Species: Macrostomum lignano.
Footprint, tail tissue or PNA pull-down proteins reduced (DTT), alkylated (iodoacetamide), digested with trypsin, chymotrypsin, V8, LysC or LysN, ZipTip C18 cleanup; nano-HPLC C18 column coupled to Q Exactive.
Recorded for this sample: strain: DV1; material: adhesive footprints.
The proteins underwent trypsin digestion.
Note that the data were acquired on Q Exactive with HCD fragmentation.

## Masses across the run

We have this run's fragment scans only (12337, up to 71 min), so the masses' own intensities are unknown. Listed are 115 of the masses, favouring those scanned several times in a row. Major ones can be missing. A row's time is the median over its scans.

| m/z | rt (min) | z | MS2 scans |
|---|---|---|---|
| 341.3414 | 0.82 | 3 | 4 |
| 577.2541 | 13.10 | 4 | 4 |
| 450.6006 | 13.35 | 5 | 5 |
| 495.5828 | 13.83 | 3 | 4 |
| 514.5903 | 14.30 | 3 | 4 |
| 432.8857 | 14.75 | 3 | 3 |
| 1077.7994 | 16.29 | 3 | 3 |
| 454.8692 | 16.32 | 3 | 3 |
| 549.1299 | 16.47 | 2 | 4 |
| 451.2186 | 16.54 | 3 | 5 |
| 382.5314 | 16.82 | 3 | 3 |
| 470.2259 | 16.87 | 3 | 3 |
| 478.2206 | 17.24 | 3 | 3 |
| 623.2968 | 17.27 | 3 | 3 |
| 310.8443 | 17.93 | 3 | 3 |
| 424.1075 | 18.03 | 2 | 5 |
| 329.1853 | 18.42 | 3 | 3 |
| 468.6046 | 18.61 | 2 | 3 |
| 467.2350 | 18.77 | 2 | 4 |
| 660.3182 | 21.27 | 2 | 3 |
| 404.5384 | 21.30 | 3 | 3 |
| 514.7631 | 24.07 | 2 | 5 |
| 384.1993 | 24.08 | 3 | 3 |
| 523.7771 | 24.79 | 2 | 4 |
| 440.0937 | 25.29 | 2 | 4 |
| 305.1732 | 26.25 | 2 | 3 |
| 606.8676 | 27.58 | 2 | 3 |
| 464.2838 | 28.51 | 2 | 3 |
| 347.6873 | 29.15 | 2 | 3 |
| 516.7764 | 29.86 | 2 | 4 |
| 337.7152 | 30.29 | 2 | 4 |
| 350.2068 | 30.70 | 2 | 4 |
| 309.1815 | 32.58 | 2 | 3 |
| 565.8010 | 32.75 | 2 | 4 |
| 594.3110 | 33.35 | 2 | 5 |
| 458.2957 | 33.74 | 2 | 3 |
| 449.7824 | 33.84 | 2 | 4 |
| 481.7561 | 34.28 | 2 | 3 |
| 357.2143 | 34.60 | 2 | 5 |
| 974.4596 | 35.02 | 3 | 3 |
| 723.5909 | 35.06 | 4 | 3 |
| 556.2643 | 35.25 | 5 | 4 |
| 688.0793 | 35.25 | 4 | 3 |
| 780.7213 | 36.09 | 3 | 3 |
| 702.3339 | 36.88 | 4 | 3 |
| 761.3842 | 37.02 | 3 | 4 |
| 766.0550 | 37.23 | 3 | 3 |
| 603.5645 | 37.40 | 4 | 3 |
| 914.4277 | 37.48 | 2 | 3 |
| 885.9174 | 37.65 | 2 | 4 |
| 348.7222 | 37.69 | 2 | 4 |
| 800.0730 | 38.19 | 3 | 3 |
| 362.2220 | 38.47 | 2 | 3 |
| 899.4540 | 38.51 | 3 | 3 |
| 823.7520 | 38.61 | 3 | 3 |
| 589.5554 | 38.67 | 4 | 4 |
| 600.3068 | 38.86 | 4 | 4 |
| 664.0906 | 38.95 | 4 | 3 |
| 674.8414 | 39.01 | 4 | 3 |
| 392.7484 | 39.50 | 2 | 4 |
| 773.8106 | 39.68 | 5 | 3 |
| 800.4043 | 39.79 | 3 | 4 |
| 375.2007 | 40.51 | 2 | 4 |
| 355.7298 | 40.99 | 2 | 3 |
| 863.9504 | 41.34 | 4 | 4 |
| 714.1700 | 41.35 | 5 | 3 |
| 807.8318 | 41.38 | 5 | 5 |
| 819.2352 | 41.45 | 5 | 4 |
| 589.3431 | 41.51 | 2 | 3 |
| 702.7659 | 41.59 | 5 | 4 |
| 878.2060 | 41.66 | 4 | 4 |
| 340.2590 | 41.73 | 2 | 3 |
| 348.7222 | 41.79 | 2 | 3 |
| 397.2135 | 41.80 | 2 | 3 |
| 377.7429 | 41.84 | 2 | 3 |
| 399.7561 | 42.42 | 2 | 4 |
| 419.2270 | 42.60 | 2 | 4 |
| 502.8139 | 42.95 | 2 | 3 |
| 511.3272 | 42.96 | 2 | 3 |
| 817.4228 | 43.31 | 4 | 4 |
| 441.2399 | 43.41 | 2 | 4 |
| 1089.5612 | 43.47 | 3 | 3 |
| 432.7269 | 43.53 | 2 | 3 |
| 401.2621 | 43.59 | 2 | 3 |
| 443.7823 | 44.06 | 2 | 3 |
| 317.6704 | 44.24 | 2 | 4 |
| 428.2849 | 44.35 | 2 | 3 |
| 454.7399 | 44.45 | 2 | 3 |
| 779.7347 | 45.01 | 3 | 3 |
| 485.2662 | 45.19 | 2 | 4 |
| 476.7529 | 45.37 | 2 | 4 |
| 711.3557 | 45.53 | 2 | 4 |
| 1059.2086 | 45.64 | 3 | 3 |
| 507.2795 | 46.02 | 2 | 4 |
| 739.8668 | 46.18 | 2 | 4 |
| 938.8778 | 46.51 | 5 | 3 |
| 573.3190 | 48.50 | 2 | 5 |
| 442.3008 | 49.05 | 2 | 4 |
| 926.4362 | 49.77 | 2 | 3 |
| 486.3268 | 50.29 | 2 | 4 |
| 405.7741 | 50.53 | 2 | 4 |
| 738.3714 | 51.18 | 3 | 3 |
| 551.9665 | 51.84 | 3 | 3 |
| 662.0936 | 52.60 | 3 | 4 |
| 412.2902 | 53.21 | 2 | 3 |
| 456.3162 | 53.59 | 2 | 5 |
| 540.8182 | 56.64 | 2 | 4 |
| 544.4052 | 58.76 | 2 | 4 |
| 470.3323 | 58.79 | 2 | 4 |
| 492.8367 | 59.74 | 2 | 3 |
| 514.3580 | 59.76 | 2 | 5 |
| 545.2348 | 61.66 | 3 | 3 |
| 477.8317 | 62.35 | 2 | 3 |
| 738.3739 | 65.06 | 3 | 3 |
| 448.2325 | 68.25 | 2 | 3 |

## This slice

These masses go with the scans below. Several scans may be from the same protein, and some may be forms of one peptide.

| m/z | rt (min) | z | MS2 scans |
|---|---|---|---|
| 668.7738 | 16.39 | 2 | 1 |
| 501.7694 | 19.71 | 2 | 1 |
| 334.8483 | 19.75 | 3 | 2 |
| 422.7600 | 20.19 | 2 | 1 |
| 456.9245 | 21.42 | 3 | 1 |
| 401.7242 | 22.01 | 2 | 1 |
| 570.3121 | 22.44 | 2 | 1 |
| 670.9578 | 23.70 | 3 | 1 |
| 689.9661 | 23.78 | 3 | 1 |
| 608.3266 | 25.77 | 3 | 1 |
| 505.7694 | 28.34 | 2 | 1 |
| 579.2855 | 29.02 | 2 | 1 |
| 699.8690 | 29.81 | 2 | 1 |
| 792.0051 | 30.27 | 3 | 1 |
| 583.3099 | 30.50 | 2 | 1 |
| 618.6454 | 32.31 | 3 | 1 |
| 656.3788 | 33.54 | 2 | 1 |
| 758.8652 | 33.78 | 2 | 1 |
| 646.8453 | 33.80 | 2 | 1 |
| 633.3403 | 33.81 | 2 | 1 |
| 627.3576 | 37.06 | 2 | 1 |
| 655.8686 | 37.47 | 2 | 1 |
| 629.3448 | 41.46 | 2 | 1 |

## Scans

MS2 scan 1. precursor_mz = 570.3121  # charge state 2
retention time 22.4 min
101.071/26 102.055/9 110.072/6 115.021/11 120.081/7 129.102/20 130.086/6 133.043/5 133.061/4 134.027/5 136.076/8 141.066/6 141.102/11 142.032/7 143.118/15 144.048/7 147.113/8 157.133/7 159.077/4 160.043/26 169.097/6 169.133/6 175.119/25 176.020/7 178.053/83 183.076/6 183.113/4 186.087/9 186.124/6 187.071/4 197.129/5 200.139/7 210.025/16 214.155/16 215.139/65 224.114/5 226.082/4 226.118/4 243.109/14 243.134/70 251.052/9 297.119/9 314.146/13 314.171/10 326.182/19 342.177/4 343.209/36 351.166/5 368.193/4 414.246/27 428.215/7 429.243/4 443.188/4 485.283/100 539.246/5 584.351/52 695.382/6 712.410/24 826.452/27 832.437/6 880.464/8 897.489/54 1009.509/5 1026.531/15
Call: IEANQVAAPAR
Probability correct: 0.99
Protein: 60S acidic ribosomal protein P0 (A0A1I8IMU8)
Identified fragments:
101.071,imm. Q
102.055,imm. E
141.102,internal-AP-CO
169.097,internal-AP
175.119,y1+
186.087,internal-AN
215.139,a2+
243.109,internal-NQ
243.134,b2+
314.146,internal-ANQ
314.171,b3+
326.182,y3-NH3+
342.177,internal-NQV
343.209,y3+
414.246,y4+
428.215,b4+
443.188,internal-EANQ
485.283,y5+
539.246,b5-NH3+
584.351,y6+
695.382,y7-NH3+
712.410,y7+
826.452,y8+
880.464,y9-NH3+
897.489,y9+
1009.509,y10-NH3+
1026.531,y10+

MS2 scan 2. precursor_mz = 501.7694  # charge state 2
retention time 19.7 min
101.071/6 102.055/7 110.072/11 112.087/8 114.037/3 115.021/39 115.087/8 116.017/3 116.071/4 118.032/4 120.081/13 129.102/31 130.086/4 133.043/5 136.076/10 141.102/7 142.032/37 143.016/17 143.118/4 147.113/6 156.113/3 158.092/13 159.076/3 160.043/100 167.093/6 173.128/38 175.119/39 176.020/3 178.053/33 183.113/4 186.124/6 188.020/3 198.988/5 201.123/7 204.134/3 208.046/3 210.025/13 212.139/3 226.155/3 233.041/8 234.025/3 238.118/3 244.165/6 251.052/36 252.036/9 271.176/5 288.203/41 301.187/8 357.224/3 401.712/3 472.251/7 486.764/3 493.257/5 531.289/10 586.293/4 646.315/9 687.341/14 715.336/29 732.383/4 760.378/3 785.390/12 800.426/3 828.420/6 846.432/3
Call: SLRDNELR
Probability correct: 0.99
Protein: VWFD domain-containing protein (A0A1I8IM20)
Identified fragments:
102.055,imm. E
112.087,imm. R-NH3
158.092,y1-NH3+
173.128,a2+
175.119,y1+
183.113,b2-H2O+
201.123,b2+
271.176,y2-NH3+
288.203,y2+
357.224,b3+
401.712,y6++
472.251,b4+
493.257,precursor-NH3++
531.289,y4+
586.293,b5+
646.315,y5+
687.341,a6+
715.336,b6+
785.390,y6-NH3+
800.426,a7+
828.420,b7+

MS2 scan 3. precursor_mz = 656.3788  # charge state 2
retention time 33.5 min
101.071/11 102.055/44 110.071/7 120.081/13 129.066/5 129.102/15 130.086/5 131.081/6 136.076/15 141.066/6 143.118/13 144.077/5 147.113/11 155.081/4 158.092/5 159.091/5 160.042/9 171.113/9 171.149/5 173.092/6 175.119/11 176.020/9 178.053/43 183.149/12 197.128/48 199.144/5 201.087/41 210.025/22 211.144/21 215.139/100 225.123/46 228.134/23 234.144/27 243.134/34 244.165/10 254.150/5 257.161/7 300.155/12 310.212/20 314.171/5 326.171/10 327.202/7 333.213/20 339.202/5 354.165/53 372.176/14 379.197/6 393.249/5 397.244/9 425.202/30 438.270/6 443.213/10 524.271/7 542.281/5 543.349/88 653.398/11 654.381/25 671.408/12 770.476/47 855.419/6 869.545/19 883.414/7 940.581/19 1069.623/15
Call: ELEAVVQPIVSK
Probability correct: 0.99
Protein: BiP (A0A1I8H5I1)
Identified fragments:
101.071,imm. Q
102.055,a1+
129.102,y1-H2O+
130.086,y1-NH3+
143.118,internal-AV-CO
147.113,y1+
171.113,internal-AV
171.149,internal-VV-CO
173.092,internal-EA-CO
183.149,internal-PI-CO
199.144,internal-VV
201.087,internal-EA
211.144,internal-PI
215.139,a2+
225.123,b2-H2O+
228.134,internal-VQ
234.144,y2+
243.134,b2+
300.155,internal-EAV
310.212,internal-PIV
314.171,internal-LEA
327.202,y6-H2O++
333.213,y3+
339.202,internal-QPI
354.165,b3-H2O+
372.176,b3+
397.244,internal-PIVS
425.202,b4-H2O+
438.270,internal-VQPI
443.213,b4+
524.271,b5-H2O+
542.281,b5+
543.349,y5+
653.398,y6-H2O+
654.381,y6-NH3+
671.408,y6+
770.476,y7+
869.545,y8+
940.581,y9+
1069.623,y10+

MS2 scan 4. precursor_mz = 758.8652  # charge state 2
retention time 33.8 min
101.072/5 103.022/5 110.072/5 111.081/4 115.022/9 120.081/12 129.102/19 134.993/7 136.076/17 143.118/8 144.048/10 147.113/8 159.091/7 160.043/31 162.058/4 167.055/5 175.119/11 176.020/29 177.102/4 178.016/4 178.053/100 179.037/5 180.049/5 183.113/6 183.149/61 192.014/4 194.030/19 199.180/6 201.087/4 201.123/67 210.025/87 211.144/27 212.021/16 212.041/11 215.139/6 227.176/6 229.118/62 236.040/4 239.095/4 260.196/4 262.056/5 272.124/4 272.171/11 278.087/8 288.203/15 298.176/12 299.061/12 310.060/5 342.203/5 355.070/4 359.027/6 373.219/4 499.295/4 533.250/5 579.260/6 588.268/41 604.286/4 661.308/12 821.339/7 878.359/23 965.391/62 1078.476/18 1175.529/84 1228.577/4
Call: DIIPLSGC[+57.0215]GAC[+57.0215]TPR
Probability correct: 0.99
Protein: Integrase catalytic domain-containing protein (A0A1I8IW35)
Identified fragments:
175.119,y1+
201.123,a2+
229.118,b2+
272.171,y2+
298.176,internal-PLS
342.203,b3+
373.219,y3+
533.250,y4+
579.260,y11-H2O++
588.268,y11++
604.286,y5+
661.308,y6+
821.339,y7+
878.359,y8+
965.391,y9+
1078.476,y10+
1175.529,y11+

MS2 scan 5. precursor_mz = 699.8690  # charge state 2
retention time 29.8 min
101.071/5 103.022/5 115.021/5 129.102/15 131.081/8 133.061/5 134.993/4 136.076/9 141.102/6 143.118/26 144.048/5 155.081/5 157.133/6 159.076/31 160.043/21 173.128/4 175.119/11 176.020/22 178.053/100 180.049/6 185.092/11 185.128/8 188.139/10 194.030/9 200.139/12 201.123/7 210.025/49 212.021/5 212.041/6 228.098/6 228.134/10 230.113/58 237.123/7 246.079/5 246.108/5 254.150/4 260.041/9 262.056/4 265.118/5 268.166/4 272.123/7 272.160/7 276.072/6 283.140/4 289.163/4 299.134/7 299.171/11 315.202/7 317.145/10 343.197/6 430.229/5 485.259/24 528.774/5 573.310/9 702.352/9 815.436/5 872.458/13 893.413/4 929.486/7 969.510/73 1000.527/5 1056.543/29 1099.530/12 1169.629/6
Call: SAALSPGLENAVNR
Probability correct: 0.99
Protein: VWFD domain-containing protein (A0A1I8IM20)
Identified fragments:
131.081,a2+
159.076,b2+
175.119,y1+
230.113,b3+
254.150,internal-ALS-H2O
268.166,internal-PGL
272.160,internal-ALS
289.163,y2+
315.202,a4+
343.197,b4+
430.229,b5+
485.259,y9++
528.774,y10++
573.310,y5+
702.352,y6+
815.436,y7+
872.458,y8+
969.510,y9+
1056.543,y10+
1169.629,y11+

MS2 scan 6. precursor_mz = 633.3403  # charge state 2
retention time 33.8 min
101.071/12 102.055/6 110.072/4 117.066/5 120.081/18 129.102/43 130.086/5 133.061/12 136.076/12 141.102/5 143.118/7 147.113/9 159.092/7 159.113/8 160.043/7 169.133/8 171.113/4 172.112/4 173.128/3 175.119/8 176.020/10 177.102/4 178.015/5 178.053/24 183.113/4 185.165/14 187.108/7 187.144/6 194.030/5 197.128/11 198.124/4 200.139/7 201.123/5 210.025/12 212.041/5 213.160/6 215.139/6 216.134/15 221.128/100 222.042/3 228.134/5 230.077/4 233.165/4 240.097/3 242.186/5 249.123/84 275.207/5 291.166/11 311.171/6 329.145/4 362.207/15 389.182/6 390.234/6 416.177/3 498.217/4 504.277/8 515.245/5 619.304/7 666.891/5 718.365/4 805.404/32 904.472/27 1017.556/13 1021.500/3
Call: TFIVSVDNVGSK
Probability correct: 0.99
Protein: a variant or close relative of 60S acidic ribosomal protein P0 (A0A1I8IMU8)
Identified fragments:
120.081,imm. F
129.102,y1-H2O+
130.086,y1-NH3+
147.113,y1+
159.113,internal-VS-CO
185.165,internal-IV-CO
187.108,internal-VS
213.160,internal-IV
216.134,y2-H2O+
221.128,a2+
230.077,internal-DN
249.123,b2+
291.166,y3+
329.145,internal-VDN
362.207,b3+
390.234,y4+
416.177,internal-SVDN
504.277,y5+
619.304,y6+
718.365,y7+
805.404,y8+
904.472,y9+
1017.556,y10+

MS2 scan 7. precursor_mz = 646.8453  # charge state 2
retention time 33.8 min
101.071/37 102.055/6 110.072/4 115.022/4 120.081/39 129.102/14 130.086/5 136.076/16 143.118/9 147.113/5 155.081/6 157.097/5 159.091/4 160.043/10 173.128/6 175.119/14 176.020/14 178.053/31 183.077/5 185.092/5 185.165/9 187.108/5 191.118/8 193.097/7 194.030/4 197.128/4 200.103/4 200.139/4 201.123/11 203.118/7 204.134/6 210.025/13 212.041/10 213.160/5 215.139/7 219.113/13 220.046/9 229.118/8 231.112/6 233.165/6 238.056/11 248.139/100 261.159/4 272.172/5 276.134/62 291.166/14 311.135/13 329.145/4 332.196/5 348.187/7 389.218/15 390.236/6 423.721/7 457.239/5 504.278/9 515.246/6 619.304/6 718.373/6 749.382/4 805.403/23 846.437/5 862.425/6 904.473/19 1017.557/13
Call: [+57.0215]-AFIVSVDNVGSK
Probability correct: 0.65
Protein: 60S acidic ribosomal protein P0 (A0A1I8IMU8), if the peptide is right
Identified fragments:
101.071,a1+
120.081,imm. F
129.102,y1-H2O+
130.086,y1-NH3+
147.113,y1+
157.097,internal-VG
185.165,internal-IV-CO
187.108,internal-VS
213.160,internal-IV
233.165,internal-FI-CO
248.139,a2+
261.159,internal-FI
276.134,b2+
291.166,y3+
329.145,internal-VDN
389.218,b3+
390.236,y4+
504.278,y5+
619.304,y6+
718.373,y7+
805.403,y8+
904.473,y9+
1017.557,y10+

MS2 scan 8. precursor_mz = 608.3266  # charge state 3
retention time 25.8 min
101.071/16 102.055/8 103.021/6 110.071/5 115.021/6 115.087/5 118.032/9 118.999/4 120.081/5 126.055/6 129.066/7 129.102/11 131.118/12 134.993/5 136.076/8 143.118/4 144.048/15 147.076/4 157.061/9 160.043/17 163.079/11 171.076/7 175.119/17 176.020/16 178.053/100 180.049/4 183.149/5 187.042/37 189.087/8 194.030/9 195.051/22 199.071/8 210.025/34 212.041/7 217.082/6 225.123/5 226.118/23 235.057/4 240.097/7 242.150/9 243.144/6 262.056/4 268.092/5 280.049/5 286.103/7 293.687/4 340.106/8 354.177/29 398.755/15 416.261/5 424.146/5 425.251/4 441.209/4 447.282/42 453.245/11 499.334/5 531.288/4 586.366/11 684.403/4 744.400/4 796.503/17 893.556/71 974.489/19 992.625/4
Call: ESSSSPQQVPPISPVKR
Probability correct: 0.90
Protein: VWFD domain-containing protein (A0A1I8IM20)
Identified fragments:
101.071,imm. Q
102.055,a1+
175.119,y1+
189.087,a2+
199.071,b2-H2O+
217.082,b2+
286.103,b3-H2O+
293.687,y5++
354.177,internal-PQQ
398.755,y7++
441.209,internal-SPQQ
447.282,y8++
453.245,internal-PQQV
499.334,y4+
586.366,y5+
796.503,y7+
893.556,y8+
992.625,y9+

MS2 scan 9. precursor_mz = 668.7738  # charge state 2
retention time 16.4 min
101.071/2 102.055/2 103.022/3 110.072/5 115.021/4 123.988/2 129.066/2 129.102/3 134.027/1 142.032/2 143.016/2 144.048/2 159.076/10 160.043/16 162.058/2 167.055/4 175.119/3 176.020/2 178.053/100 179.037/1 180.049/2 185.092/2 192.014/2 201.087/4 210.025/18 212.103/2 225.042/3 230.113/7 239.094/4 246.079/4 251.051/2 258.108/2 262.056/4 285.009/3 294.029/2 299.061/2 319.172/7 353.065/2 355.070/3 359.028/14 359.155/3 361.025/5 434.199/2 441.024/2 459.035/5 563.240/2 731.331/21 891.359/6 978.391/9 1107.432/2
Call: TGAESC[+57.0215]PAEDGSR
Probability correct: 0.99
Protein: VWFD domain-containing protein (A0A1I8IM20)
Identified fragments:
102.055,imm. E
159.076,b2+
175.119,y1+
212.103,b3-H2O+
230.113,b3+
258.108,internal-GAE
319.172,y3+
359.155,b4+
434.199,y4+
563.240,y5+
731.331,y7+
891.359,y8+
978.391,y9+
1107.432,y10+

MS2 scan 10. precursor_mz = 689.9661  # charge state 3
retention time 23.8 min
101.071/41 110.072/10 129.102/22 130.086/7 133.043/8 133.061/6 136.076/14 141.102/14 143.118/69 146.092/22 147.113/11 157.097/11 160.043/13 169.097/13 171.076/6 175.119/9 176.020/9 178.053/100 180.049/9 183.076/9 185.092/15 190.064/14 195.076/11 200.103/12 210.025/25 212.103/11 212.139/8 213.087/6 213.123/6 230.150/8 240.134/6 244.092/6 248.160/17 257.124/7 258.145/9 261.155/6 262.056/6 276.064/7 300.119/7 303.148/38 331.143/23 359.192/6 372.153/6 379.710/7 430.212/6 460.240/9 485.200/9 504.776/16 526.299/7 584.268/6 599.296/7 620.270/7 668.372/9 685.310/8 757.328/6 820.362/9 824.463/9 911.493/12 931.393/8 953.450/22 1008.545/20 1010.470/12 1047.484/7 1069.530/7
Call: [+57.0215]-AQDC[+57.0215]PDSANVPVHC[+57.0215]PDTK
Probability correct: 0.20
Could also be: AQD[+57.0215]C[+57.0215]PDSANVPVHC[+57.0215]PDTK, 0.15
The doubt is over which residue is modified.
Protein: VWFD domain-containing protein (A0A1I8IM20), if the peptide is right
Identified fragments (best match):
101.071,a1+
110.072,imm. H
129.102,y1-H2O+
130.086,y1-NH3+
133.043,imm. C(cam)
147.113,y1+
230.150,y2-H2O+
248.160,y2+
257.124,b2+
372.153,b3+
460.240,y4+
620.270,y5+
757.328,y6+
953.450,y8+

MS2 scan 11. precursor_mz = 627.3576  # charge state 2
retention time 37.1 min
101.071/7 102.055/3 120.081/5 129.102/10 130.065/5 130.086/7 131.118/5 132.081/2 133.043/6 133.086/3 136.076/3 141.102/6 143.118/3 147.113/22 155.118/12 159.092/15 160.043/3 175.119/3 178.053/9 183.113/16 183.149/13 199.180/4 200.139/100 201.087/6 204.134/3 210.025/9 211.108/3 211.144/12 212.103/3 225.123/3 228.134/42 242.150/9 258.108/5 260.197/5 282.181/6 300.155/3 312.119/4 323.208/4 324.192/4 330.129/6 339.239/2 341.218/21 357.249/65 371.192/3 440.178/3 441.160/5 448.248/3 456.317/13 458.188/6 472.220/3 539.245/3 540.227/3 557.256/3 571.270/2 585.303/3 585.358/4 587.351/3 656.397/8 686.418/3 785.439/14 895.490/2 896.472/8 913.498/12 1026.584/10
Call: NLLQEAEVPIK
Probability correct: 0.99
Protein: VWFD domain-containing protein (A0A1I8IM20)
Identified fragments:
101.071,imm. Q
102.055,imm. E
129.102,y1-H2O+
130.086,y1-NH3+
147.113,y1+
183.149,internal-PI-CO
200.139,a2+
201.087,internal-EA
211.108,b2-NH3+
211.144,internal-PI
228.134,b2+
242.150,internal-LQ
258.108,internal-QE
260.197,y2+
300.155,internal-AEV
312.119,internal-EAE-H2O
323.208,b3-H2O+
324.192,b3-NH3+
330.129,internal-EAE
339.239,y3-H2O+
341.218,b3+
357.249,y3+
371.192,internal-LQE
448.248,y8-H2O++
456.317,y4+
458.188,internal-QEAE
585.358,y5+
656.397,y6+
785.439,y7+
895.490,y8-H2O+
896.472,y8-NH3+
913.498,y8+
1026.584,y9+

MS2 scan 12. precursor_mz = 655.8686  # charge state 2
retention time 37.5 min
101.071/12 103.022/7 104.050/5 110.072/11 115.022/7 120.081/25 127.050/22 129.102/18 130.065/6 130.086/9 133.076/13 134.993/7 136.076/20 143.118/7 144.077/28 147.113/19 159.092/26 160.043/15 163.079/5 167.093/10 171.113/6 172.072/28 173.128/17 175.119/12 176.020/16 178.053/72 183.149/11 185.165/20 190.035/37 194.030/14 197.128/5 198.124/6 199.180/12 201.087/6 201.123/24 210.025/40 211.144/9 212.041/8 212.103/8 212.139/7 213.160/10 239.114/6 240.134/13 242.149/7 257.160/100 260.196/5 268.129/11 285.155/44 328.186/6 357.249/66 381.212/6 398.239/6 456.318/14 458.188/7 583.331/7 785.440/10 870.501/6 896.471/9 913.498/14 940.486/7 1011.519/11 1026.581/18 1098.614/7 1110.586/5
Compared with scan 11, the neutral mass is about 57.02 Da heavier. Shared peaks include that scan's y1+, y2+, y3+, y4+, y7+, y8+ and y9+. Shifted by that mass: scan 11's b2+ to 285.155, b3+ to 398.239.
Call: [+57.0215]-NLLQEAEVPIK
Probability correct: 0.75
Protein: VWFD domain-containing protein (A0A1I8IM20), if the peptide is right
Identified fragments:
101.071,imm. Q
129.102,y1-H2O+
130.086,y1-NH3+
144.077,a1+
147.113,y1+
172.072,b1+
257.160,a2+
260.196,y2+
268.129,b2-NH3+
285.155,b2+
357.249,y3+
381.212,b3-NH3+
398.239,b3+
456.318,y4+
458.188,internal-QEAE
785.440,y7+
896.471,y8-NH3+
913.498,y8+
1026.581,y9+

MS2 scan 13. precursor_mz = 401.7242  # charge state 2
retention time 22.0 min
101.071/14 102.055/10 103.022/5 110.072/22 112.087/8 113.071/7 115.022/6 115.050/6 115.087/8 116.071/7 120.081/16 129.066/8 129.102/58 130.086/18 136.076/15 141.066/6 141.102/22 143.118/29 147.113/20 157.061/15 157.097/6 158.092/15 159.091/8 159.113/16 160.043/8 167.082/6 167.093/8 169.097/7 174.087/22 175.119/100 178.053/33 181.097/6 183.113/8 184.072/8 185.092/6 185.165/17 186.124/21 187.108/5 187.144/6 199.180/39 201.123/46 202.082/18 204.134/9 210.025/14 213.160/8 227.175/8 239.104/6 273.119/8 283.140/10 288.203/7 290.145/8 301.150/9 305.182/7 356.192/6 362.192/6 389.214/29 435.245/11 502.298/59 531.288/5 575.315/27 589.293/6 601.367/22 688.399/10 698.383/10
Call: NSVLVDR
Probability correct: 0.99
Protein: VWFD domain-containing protein (A0A1I8IM20)
Identified fragments:
112.087,imm. R-NH3
158.092,y1-NH3+
174.087,a2+
175.119,y1+
184.072,b2-H2O+
202.082,b2+
273.119,y2-NH3+
283.140,b3-H2O+
290.145,y2+
301.150,b3+
389.214,y3+
502.298,y4+
601.367,y5+
688.399,y6+

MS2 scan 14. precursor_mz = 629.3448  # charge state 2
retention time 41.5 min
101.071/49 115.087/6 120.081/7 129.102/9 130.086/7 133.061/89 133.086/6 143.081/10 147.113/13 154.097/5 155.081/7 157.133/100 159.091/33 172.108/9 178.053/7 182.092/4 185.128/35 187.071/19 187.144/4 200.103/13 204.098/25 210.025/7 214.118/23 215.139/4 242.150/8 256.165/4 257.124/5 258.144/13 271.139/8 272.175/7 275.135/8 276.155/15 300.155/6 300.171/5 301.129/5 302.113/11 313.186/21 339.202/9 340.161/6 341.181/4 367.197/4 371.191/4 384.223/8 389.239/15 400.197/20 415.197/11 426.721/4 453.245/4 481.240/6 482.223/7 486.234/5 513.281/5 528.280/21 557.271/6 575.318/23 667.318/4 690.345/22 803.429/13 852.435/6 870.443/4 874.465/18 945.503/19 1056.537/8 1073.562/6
Call: AIQAAIDWLEK
Probability correct: 0.99
Protein: BiP (A0A1I8H5I1)
Identified fragments:
101.071,imm. Q
115.087,internal-AA-CO
129.102,y1-H2O+
130.086,y1-NH3+
143.081,internal-AA
147.113,y1+
157.133,a2+
159.091,imm. W
172.108,internal-QA-CO
185.128,b2+
200.103,internal-QA
242.150,internal-IQ
256.165,internal-AAI
258.144,y2-H2O+
271.139,internal-QAA
272.175,internal-WL-CO
276.155,y2+
300.155,internal-AID
300.171,internal-WL
302.113,internal-DW
313.186,b3+
367.197,b4-NH3+
371.191,internal-AAID
384.223,b4+
389.239,y3+
415.197,internal-IDW
486.234,internal-AIDW
528.280,y9-H2O++
575.318,y4+
690.345,y5+
803.429,y6+
874.465,y7+
945.503,y8+
1056.537,y9-NH3+
1073.562,y9+

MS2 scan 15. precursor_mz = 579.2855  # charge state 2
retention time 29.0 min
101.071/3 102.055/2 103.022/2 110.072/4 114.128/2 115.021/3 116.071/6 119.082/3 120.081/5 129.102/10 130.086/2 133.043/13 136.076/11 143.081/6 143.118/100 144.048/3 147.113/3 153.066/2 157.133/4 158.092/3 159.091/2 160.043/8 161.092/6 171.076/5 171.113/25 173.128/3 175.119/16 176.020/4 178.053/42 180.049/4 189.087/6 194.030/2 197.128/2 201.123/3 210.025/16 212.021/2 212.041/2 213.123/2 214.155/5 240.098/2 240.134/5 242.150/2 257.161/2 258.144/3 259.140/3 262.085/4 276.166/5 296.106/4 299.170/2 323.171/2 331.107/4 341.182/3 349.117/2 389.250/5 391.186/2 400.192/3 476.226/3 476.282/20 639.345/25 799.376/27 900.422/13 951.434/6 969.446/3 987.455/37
Call: GISTC[+57.0215]YSLTR
Probability correct: 0.99
Protein: Integrase catalytic domain-containing protein (A0A1I8IW35)
Identified fragments:
133.043,imm. C(cam)
136.076,imm. Y
143.118,a2+
158.092,y1-NH3+
161.092,internal-ST-CO
171.076,internal-ST-H2O
171.113,b2+
173.128,internal-IS-CO
175.119,y1+
189.087,internal-ST
201.123,internal-IS
240.134,b3-H2O+
258.144,b3+
259.140,y2-NH3+
262.085,internal-TC[+57.0215]
276.166,y2+
331.107,internal-STC[+57.0215]-H2O
341.182,b4-H2O+
349.117,internal-STC[+57.0215]
389.250,y3+
391.186,y6-H2O++
400.192,y6++
476.282,y4+
639.345,y5+
799.376,y6+
900.422,y7+
969.446,y8-H2O+
987.455,y8+

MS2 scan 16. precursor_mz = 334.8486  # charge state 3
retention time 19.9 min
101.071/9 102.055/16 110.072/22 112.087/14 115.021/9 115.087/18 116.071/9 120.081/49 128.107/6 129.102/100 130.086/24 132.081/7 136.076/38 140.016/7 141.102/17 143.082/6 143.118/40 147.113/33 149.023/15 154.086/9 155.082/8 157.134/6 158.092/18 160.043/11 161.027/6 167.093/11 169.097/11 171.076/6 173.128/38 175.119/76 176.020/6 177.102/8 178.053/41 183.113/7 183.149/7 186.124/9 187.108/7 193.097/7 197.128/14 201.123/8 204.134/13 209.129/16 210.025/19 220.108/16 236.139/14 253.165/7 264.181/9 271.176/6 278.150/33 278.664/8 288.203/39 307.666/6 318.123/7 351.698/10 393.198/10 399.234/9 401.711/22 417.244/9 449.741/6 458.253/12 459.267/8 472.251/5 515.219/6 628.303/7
The same neutral mass as scan 2, in a different charge state and at about the same time. The peaks in common include scan 2's b2+, b4+, y1+, y2+ and y6++.
Call: SLRDNELR
Probability correct: 0.99
Protein: VWFD domain-containing protein (A0A1I8IM20)
Identified fragments:
102.055,imm. E
112.087,imm. R-NH3
158.092,y1-NH3+
173.128,a2+
175.119,y1+
183.113,b2-H2O+
201.123,b2+
209.129,y3++
271.176,y2-NH3+
288.203,y2+
393.198,y6-NH3++
399.234,y3-H2O+
401.711,y6++
417.244,y3+
449.741,y7-NH3++
458.253,y7++
472.251,b4+
515.219,internal-RDNE
628.303,y5-H2O+

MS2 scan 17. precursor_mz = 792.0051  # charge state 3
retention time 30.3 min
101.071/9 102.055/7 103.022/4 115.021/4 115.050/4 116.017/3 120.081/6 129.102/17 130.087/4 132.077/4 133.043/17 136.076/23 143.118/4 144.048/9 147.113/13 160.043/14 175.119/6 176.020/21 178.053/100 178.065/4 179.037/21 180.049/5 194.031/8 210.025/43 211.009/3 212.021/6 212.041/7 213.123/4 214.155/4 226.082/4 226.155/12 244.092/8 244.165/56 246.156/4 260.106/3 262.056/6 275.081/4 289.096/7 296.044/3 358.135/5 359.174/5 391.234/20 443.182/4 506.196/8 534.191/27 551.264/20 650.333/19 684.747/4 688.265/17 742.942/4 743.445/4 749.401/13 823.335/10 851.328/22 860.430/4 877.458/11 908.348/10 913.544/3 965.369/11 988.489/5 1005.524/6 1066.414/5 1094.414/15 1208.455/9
Call: RGC[+57.0215]C[+57.0215]PGYGGENC[+57.0215]QQVVC[+57.0215]FPK at M+1
Probability correct: 0.99
Protein: VWFD domain-containing protein (A0A1I8IM20)
Identified fragments:
101.071,imm. Q
102.055,imm. E
115.050,internal-GG
120.081,imm. F
129.102,y1-H2O+
130.087,y1-NH3+
133.043,imm. C(cam)
136.076,imm. Y
147.113,y1+
226.082,internal-EN-H2O
226.155,y2-H2O+
244.092,internal-EN
244.165,y2+
260.106,internal-VC[+57.0215]
275.081,internal-NC[+57.0215]
289.096,internal-C[+57.0215]Q
358.135,internal-GGEN
359.174,internal-VVC[+57.0215]
391.234,y3+
506.196,a4+
534.191,b4+
551.264,y4+
650.333,y5+
684.747,b12++
688.265,b6+
749.401,y6+
823.335,a7+
851.328,b7+
860.430,y7-NH3+
877.458,y7+
908.348,b8+
965.369,b9+
988.489,y8-NH3+
1005.524,y8+
1066.414,a10+
1094.414,b10+
1208.455,b11+

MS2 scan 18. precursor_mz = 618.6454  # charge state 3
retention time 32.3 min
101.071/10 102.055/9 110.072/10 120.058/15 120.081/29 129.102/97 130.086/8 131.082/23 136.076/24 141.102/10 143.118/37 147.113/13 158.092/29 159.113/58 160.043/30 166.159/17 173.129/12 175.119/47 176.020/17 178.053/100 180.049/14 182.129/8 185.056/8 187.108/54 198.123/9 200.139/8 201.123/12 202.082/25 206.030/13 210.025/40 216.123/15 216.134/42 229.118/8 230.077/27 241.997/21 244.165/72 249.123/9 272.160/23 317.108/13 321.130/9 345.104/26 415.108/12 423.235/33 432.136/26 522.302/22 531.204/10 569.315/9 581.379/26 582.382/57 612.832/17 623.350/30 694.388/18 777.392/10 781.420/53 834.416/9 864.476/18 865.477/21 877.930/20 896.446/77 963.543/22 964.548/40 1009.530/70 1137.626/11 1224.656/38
Call: VSNDDVSKIDSATVTFR
Probability correct: 0.99
Protein: VWFD domain-containing protein (A0A1I8IM20)
Identified fragments:
120.081,imm. F
158.092,y1-NH3+
159.113,a2+
175.119,y1+
187.108,b2+
272.160,internal-ATV
317.108,internal-SND
345.104,internal-NDD
423.235,y3+
432.136,internal-SNDD
522.302,y4+
531.204,b5+
569.315,y10++
612.832,y11++
623.350,y5+
694.388,y6+
777.392,y14++
781.420,y7+
834.416,y15++
877.930,y16++
896.446,y8+
1009.530,y9+
1137.626,y10+
1224.656,y11+

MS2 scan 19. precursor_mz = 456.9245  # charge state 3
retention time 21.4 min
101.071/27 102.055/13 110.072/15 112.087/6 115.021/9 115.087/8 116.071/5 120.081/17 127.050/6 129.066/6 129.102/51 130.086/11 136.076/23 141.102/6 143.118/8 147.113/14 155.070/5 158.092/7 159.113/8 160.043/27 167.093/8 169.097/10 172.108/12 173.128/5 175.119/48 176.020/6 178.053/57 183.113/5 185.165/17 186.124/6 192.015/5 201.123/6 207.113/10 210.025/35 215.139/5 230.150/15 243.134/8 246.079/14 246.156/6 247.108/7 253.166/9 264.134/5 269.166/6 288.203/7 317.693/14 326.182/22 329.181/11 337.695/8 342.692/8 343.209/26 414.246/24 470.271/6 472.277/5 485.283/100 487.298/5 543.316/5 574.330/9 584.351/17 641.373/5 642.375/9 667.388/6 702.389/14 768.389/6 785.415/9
Relative to scan 1, this peptide measures about 229.14 Da heavier. Recurring here: that scan's y1+, y3+, y4+, y5+ and y6+. Shifted by that mass: scan 1's b2+ to 472.277 (b4+ here), b3+ to 543.316 (b5+ here).
Call: TKIEANQVAAPAR
Probability correct: 0.99
Protein: 60S acidic ribosomal protein P0 (A0A1I8IMU8)
Identified fragments:
101.071,imm. Q
102.055,imm. E
112.087,imm. R-NH3
158.092,y1-NH3+
172.108,y3++
175.119,y1+
230.150,b2+
246.156,y2+
326.182,y3-NH3+
329.181,b6++
343.209,y3+
414.246,y4+
472.277,b4+
485.283,y5+
543.316,b5+
584.351,y6+
768.389,b7-NH3+
785.415,b7+

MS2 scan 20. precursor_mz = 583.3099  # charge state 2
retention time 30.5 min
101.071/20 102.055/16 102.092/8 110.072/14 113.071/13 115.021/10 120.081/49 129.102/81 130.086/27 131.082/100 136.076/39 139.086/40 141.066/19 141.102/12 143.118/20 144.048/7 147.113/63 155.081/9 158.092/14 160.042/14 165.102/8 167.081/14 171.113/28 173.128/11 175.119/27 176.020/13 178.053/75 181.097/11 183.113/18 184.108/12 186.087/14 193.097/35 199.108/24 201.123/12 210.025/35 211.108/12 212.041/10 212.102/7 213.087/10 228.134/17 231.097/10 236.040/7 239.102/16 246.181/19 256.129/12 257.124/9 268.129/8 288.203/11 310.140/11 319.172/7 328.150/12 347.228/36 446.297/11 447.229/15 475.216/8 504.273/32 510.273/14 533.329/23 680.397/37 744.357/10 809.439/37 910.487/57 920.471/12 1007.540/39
Call: [+57.0215]-TPTEFSVTVK
Probability correct: 0.85
Protein: VWFD domain-containing protein (A0A1I8IM20)
Identified fragments:
102.055,imm. E
120.081,imm. F
129.102,y1-H2O+
130.086,y1-NH3+
131.082,a1+
147.113,y1+
171.113,internal-PT-CO
173.128,internal-VT-CO
181.097,internal-PT-H2O
183.113,internal-VT-H2O
199.108,internal-PT
201.123,internal-VT
213.087,internal-TE-H2O
228.134,a2+
231.097,internal-TE
246.181,y2+
256.129,b2+
310.140,internal-PTE-H2O
328.150,internal-PTE
347.228,y3+
446.297,y4+
447.229,y8-NH3++
475.216,internal-PTEF
504.273,y9++
533.329,y5+
680.397,y6+
809.439,y7+
910.487,y8+
1007.540,y9+

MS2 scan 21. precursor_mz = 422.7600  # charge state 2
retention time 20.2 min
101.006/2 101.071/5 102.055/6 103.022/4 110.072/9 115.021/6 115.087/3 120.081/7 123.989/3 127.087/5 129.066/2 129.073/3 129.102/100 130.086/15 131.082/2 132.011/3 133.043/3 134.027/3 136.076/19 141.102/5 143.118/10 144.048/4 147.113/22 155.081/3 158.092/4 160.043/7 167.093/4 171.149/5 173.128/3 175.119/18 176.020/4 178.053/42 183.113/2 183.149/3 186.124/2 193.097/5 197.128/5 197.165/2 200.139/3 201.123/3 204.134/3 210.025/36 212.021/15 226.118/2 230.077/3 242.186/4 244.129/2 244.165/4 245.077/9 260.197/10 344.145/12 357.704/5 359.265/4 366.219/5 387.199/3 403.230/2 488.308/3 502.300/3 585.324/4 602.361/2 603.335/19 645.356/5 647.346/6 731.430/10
Call: LKDEVLK
Probability correct: 0.90
Protein: Small ribosomal subunit protein uS5 (A0A1I8HXS2)
Identified fragments:
102.055,imm. E
129.102,y1-H2O+
130.086,y1-NH3+
147.113,y1+
242.186,b2+
260.197,y2+
357.704,y6-NH3++
359.265,y3+
366.219,y6++
488.308,y4+
585.324,b5+
603.335,y5+
731.430,y6+

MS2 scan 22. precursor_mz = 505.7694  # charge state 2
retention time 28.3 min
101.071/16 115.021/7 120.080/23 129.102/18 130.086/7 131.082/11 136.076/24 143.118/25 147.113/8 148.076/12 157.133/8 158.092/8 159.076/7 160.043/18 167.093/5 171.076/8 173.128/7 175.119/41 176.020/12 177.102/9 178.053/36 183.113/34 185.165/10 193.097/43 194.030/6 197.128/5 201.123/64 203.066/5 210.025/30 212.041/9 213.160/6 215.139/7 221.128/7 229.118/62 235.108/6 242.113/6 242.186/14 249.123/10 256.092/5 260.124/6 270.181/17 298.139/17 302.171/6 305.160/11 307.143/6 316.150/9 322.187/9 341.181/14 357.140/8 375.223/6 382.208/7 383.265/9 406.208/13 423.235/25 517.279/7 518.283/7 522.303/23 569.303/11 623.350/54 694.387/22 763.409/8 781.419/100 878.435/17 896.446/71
Call: IDSATVTFR at M+1
Probability correct: 0.99
Protein: VWFD domain-containing protein (A0A1I8IM20)
Identified fragments:
120.080,imm. F
131.082,internal-SA-CO
158.092,y1-NH3+
159.076,internal-SA
175.119,y1+
201.123,a2+
203.066,internal-DS
221.128,internal-TF-CO
229.118,b2+
242.113,internal-SAT-H2O
249.123,internal-TF
260.124,internal-SAT
298.139,b3-H2O+
302.171,internal-TVT
305.160,y2-NH3+
316.150,b3+
322.187,y2+
382.208,y7-H2O++
406.208,y3-NH3+
423.235,y3+
522.303,y4+
623.350,y5+
694.387,y6+
763.409,y7-H2O+
781.419,y7+
878.435,y8-H2O+
896.446,y8+

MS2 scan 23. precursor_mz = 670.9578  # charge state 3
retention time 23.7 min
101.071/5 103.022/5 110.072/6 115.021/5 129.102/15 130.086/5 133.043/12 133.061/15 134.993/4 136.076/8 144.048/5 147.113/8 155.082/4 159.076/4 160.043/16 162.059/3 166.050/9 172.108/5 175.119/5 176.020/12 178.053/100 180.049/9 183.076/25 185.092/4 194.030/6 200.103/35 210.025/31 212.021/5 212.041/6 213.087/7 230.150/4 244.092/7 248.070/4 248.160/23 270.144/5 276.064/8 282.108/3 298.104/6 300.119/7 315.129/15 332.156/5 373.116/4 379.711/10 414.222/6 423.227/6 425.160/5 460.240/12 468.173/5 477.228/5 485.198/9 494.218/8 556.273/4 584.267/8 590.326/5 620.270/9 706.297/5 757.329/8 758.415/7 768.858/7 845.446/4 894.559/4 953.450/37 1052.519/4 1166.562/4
Call: AQDC[+57.0215]PDSANVPVHC[+57.0215]PDTK
Probability correct: 0.99
Protein: VWFD domain-containing protein (A0A1I8IM20)
Identified fragments:
101.071,imm. Q
110.072,imm. H
129.102,y1-H2O+
130.086,y1-NH3+
133.043,imm. C(cam)
147.113,y1+
172.108,a2+
183.076,b2-NH3+
200.103,b2+
230.150,y2-H2O+
248.160,y2+
282.108,internal-PDS-H2O
298.104,b3-NH3+
300.119,internal-PDS
315.129,b3+
373.116,internal-DC[+57.0215]P
460.240,y4+
477.228,y8++
485.198,internal-PDSAN
494.218,internal-PVHC[+57.0215]
584.267,internal-PDSANV
620.270,y5+
706.297,internal-PVHC[+57.0215]PD
757.329,y6+
768.858,y14++
953.450,y8+
1052.519,y9+
1166.562,y10+

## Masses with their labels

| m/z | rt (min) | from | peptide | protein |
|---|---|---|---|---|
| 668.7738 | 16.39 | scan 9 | TGAESC[+57.0215]PAEDGSR | VWFD domain-containing protein (A0A1I8IM20) |
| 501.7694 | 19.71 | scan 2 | SLRDNELR | VWFD domain-containing protein (A0A1I8IM20) |
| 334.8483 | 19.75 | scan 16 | SLRDNELR | VWFD domain-containing protein (A0A1I8IM20) |
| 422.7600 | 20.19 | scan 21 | LKDEVLK | Small ribosomal subunit protein uS5 (A0A1I8HXS2) |
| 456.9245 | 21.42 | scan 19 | TKIEANQVAAPAR | 60S acidic ribosomal protein P0 (A0A1I8IMU8) |
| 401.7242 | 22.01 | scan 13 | NSVLVDR | VWFD domain-containing protein (A0A1I8IM20) |
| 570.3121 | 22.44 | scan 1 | IEANQVAAPAR | 60S acidic ribosomal protein P0 (A0A1I8IMU8) |
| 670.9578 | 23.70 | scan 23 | AQDC[+57.0215]PDSANVPVHC[+57.0215]PDTK | VWFD domain-containing protein (A0A1I8IM20) |
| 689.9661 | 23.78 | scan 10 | [+57.0215]-AQDC[+57.0215]PDSANVPVHC[+57.0215]PDTK (only a guess) | VWFD domain-containing protein (A0A1I8IM20), if the peptide is right |
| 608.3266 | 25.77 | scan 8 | ESSSSPQQVPPISPVKR | VWFD domain-containing protein (A0A1I8IM20) |
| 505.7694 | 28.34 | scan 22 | IDSATVTFR at M+1 | VWFD domain-containing protein (A0A1I8IM20) |
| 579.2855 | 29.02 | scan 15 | GISTC[+57.0215]YSLTR | Integrase catalytic domain-containing protein (A0A1I8IW35) |
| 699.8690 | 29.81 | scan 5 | SAALSPGLENAVNR | VWFD domain-containing protein (A0A1I8IM20) |
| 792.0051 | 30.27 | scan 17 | RGC[+57.0215]C[+57.0215]PGYGGENC[+57.0215]QQVVC[+57.0215]FPK at M+1 | VWFD domain-containing protein (A0A1I8IM20) |
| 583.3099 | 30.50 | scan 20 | [+57.0215]-TPTEFSVTVK | VWFD domain-containing protein (A0A1I8IM20) |
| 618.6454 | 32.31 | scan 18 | VSNDDVSKIDSATVTFR | VWFD domain-containing protein (A0A1I8IM20) |
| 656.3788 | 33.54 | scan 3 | ELEAVVQPIVSK | BiP (A0A1I8H5I1) |
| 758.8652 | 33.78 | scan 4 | DIIPLSGC[+57.0215]GAC[+57.0215]TPR | Integrase catalytic domain-containing protein (A0A1I8IW35) |
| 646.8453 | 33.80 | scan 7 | [+57.0215]-AFIVSVDNVGSK (uncertain) | 60S acidic ribosomal protein P0 (A0A1I8IMU8), if the peptide is right |
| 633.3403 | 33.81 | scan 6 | TFIVSVDNVGSK | a variant or close relative of 60S acidic ribosomal protein P0 (A0A1I8IMU8) |
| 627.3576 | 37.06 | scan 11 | NLLQEAEVPIK | VWFD domain-containing protein (A0A1I8IM20) |
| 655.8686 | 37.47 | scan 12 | [+57.0215]-NLLQEAEVPIK (uncertain) | VWFD domain-containing protein (A0A1I8IM20), if the peptide is right |
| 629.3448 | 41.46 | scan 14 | AIQAAIDWLEK | BiP (A0A1I8H5I1) |

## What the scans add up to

- Scans 1, 6 and 19: 3 peptides of 60S acidic ribosomal protein P0 (A0A1I8IMU8) or of its close relatives. Scan 7 may belong here too.
- Scans 2, 5, 8, 9, 11, 13, 16, 17, 18, 20, 22 and 23: 11 peptides of VWFD domain-containing protein (A0A1I8IM20). These scans cover residues 177-190, 194-200, 301-320, 604-621, 1437-1449, 2072-2079, 2087-2096, 2114-2130, 2132-2148 and 2153-2163 of its 2343 residues. Scans 10 and 12 may belong here too.
- Scans 3 and 14: 2 peptides of BiP (A0A1I8H5I1). These scans cover residues 616-626 and 641-652 of its 679 residues.
- Scans 4 and 15: 2 peptides of Integrase catalytic domain-containing protein (A0A1I8IW35). These scans cover residues 1295-1304 and 1313-1326 of its 1394 residues.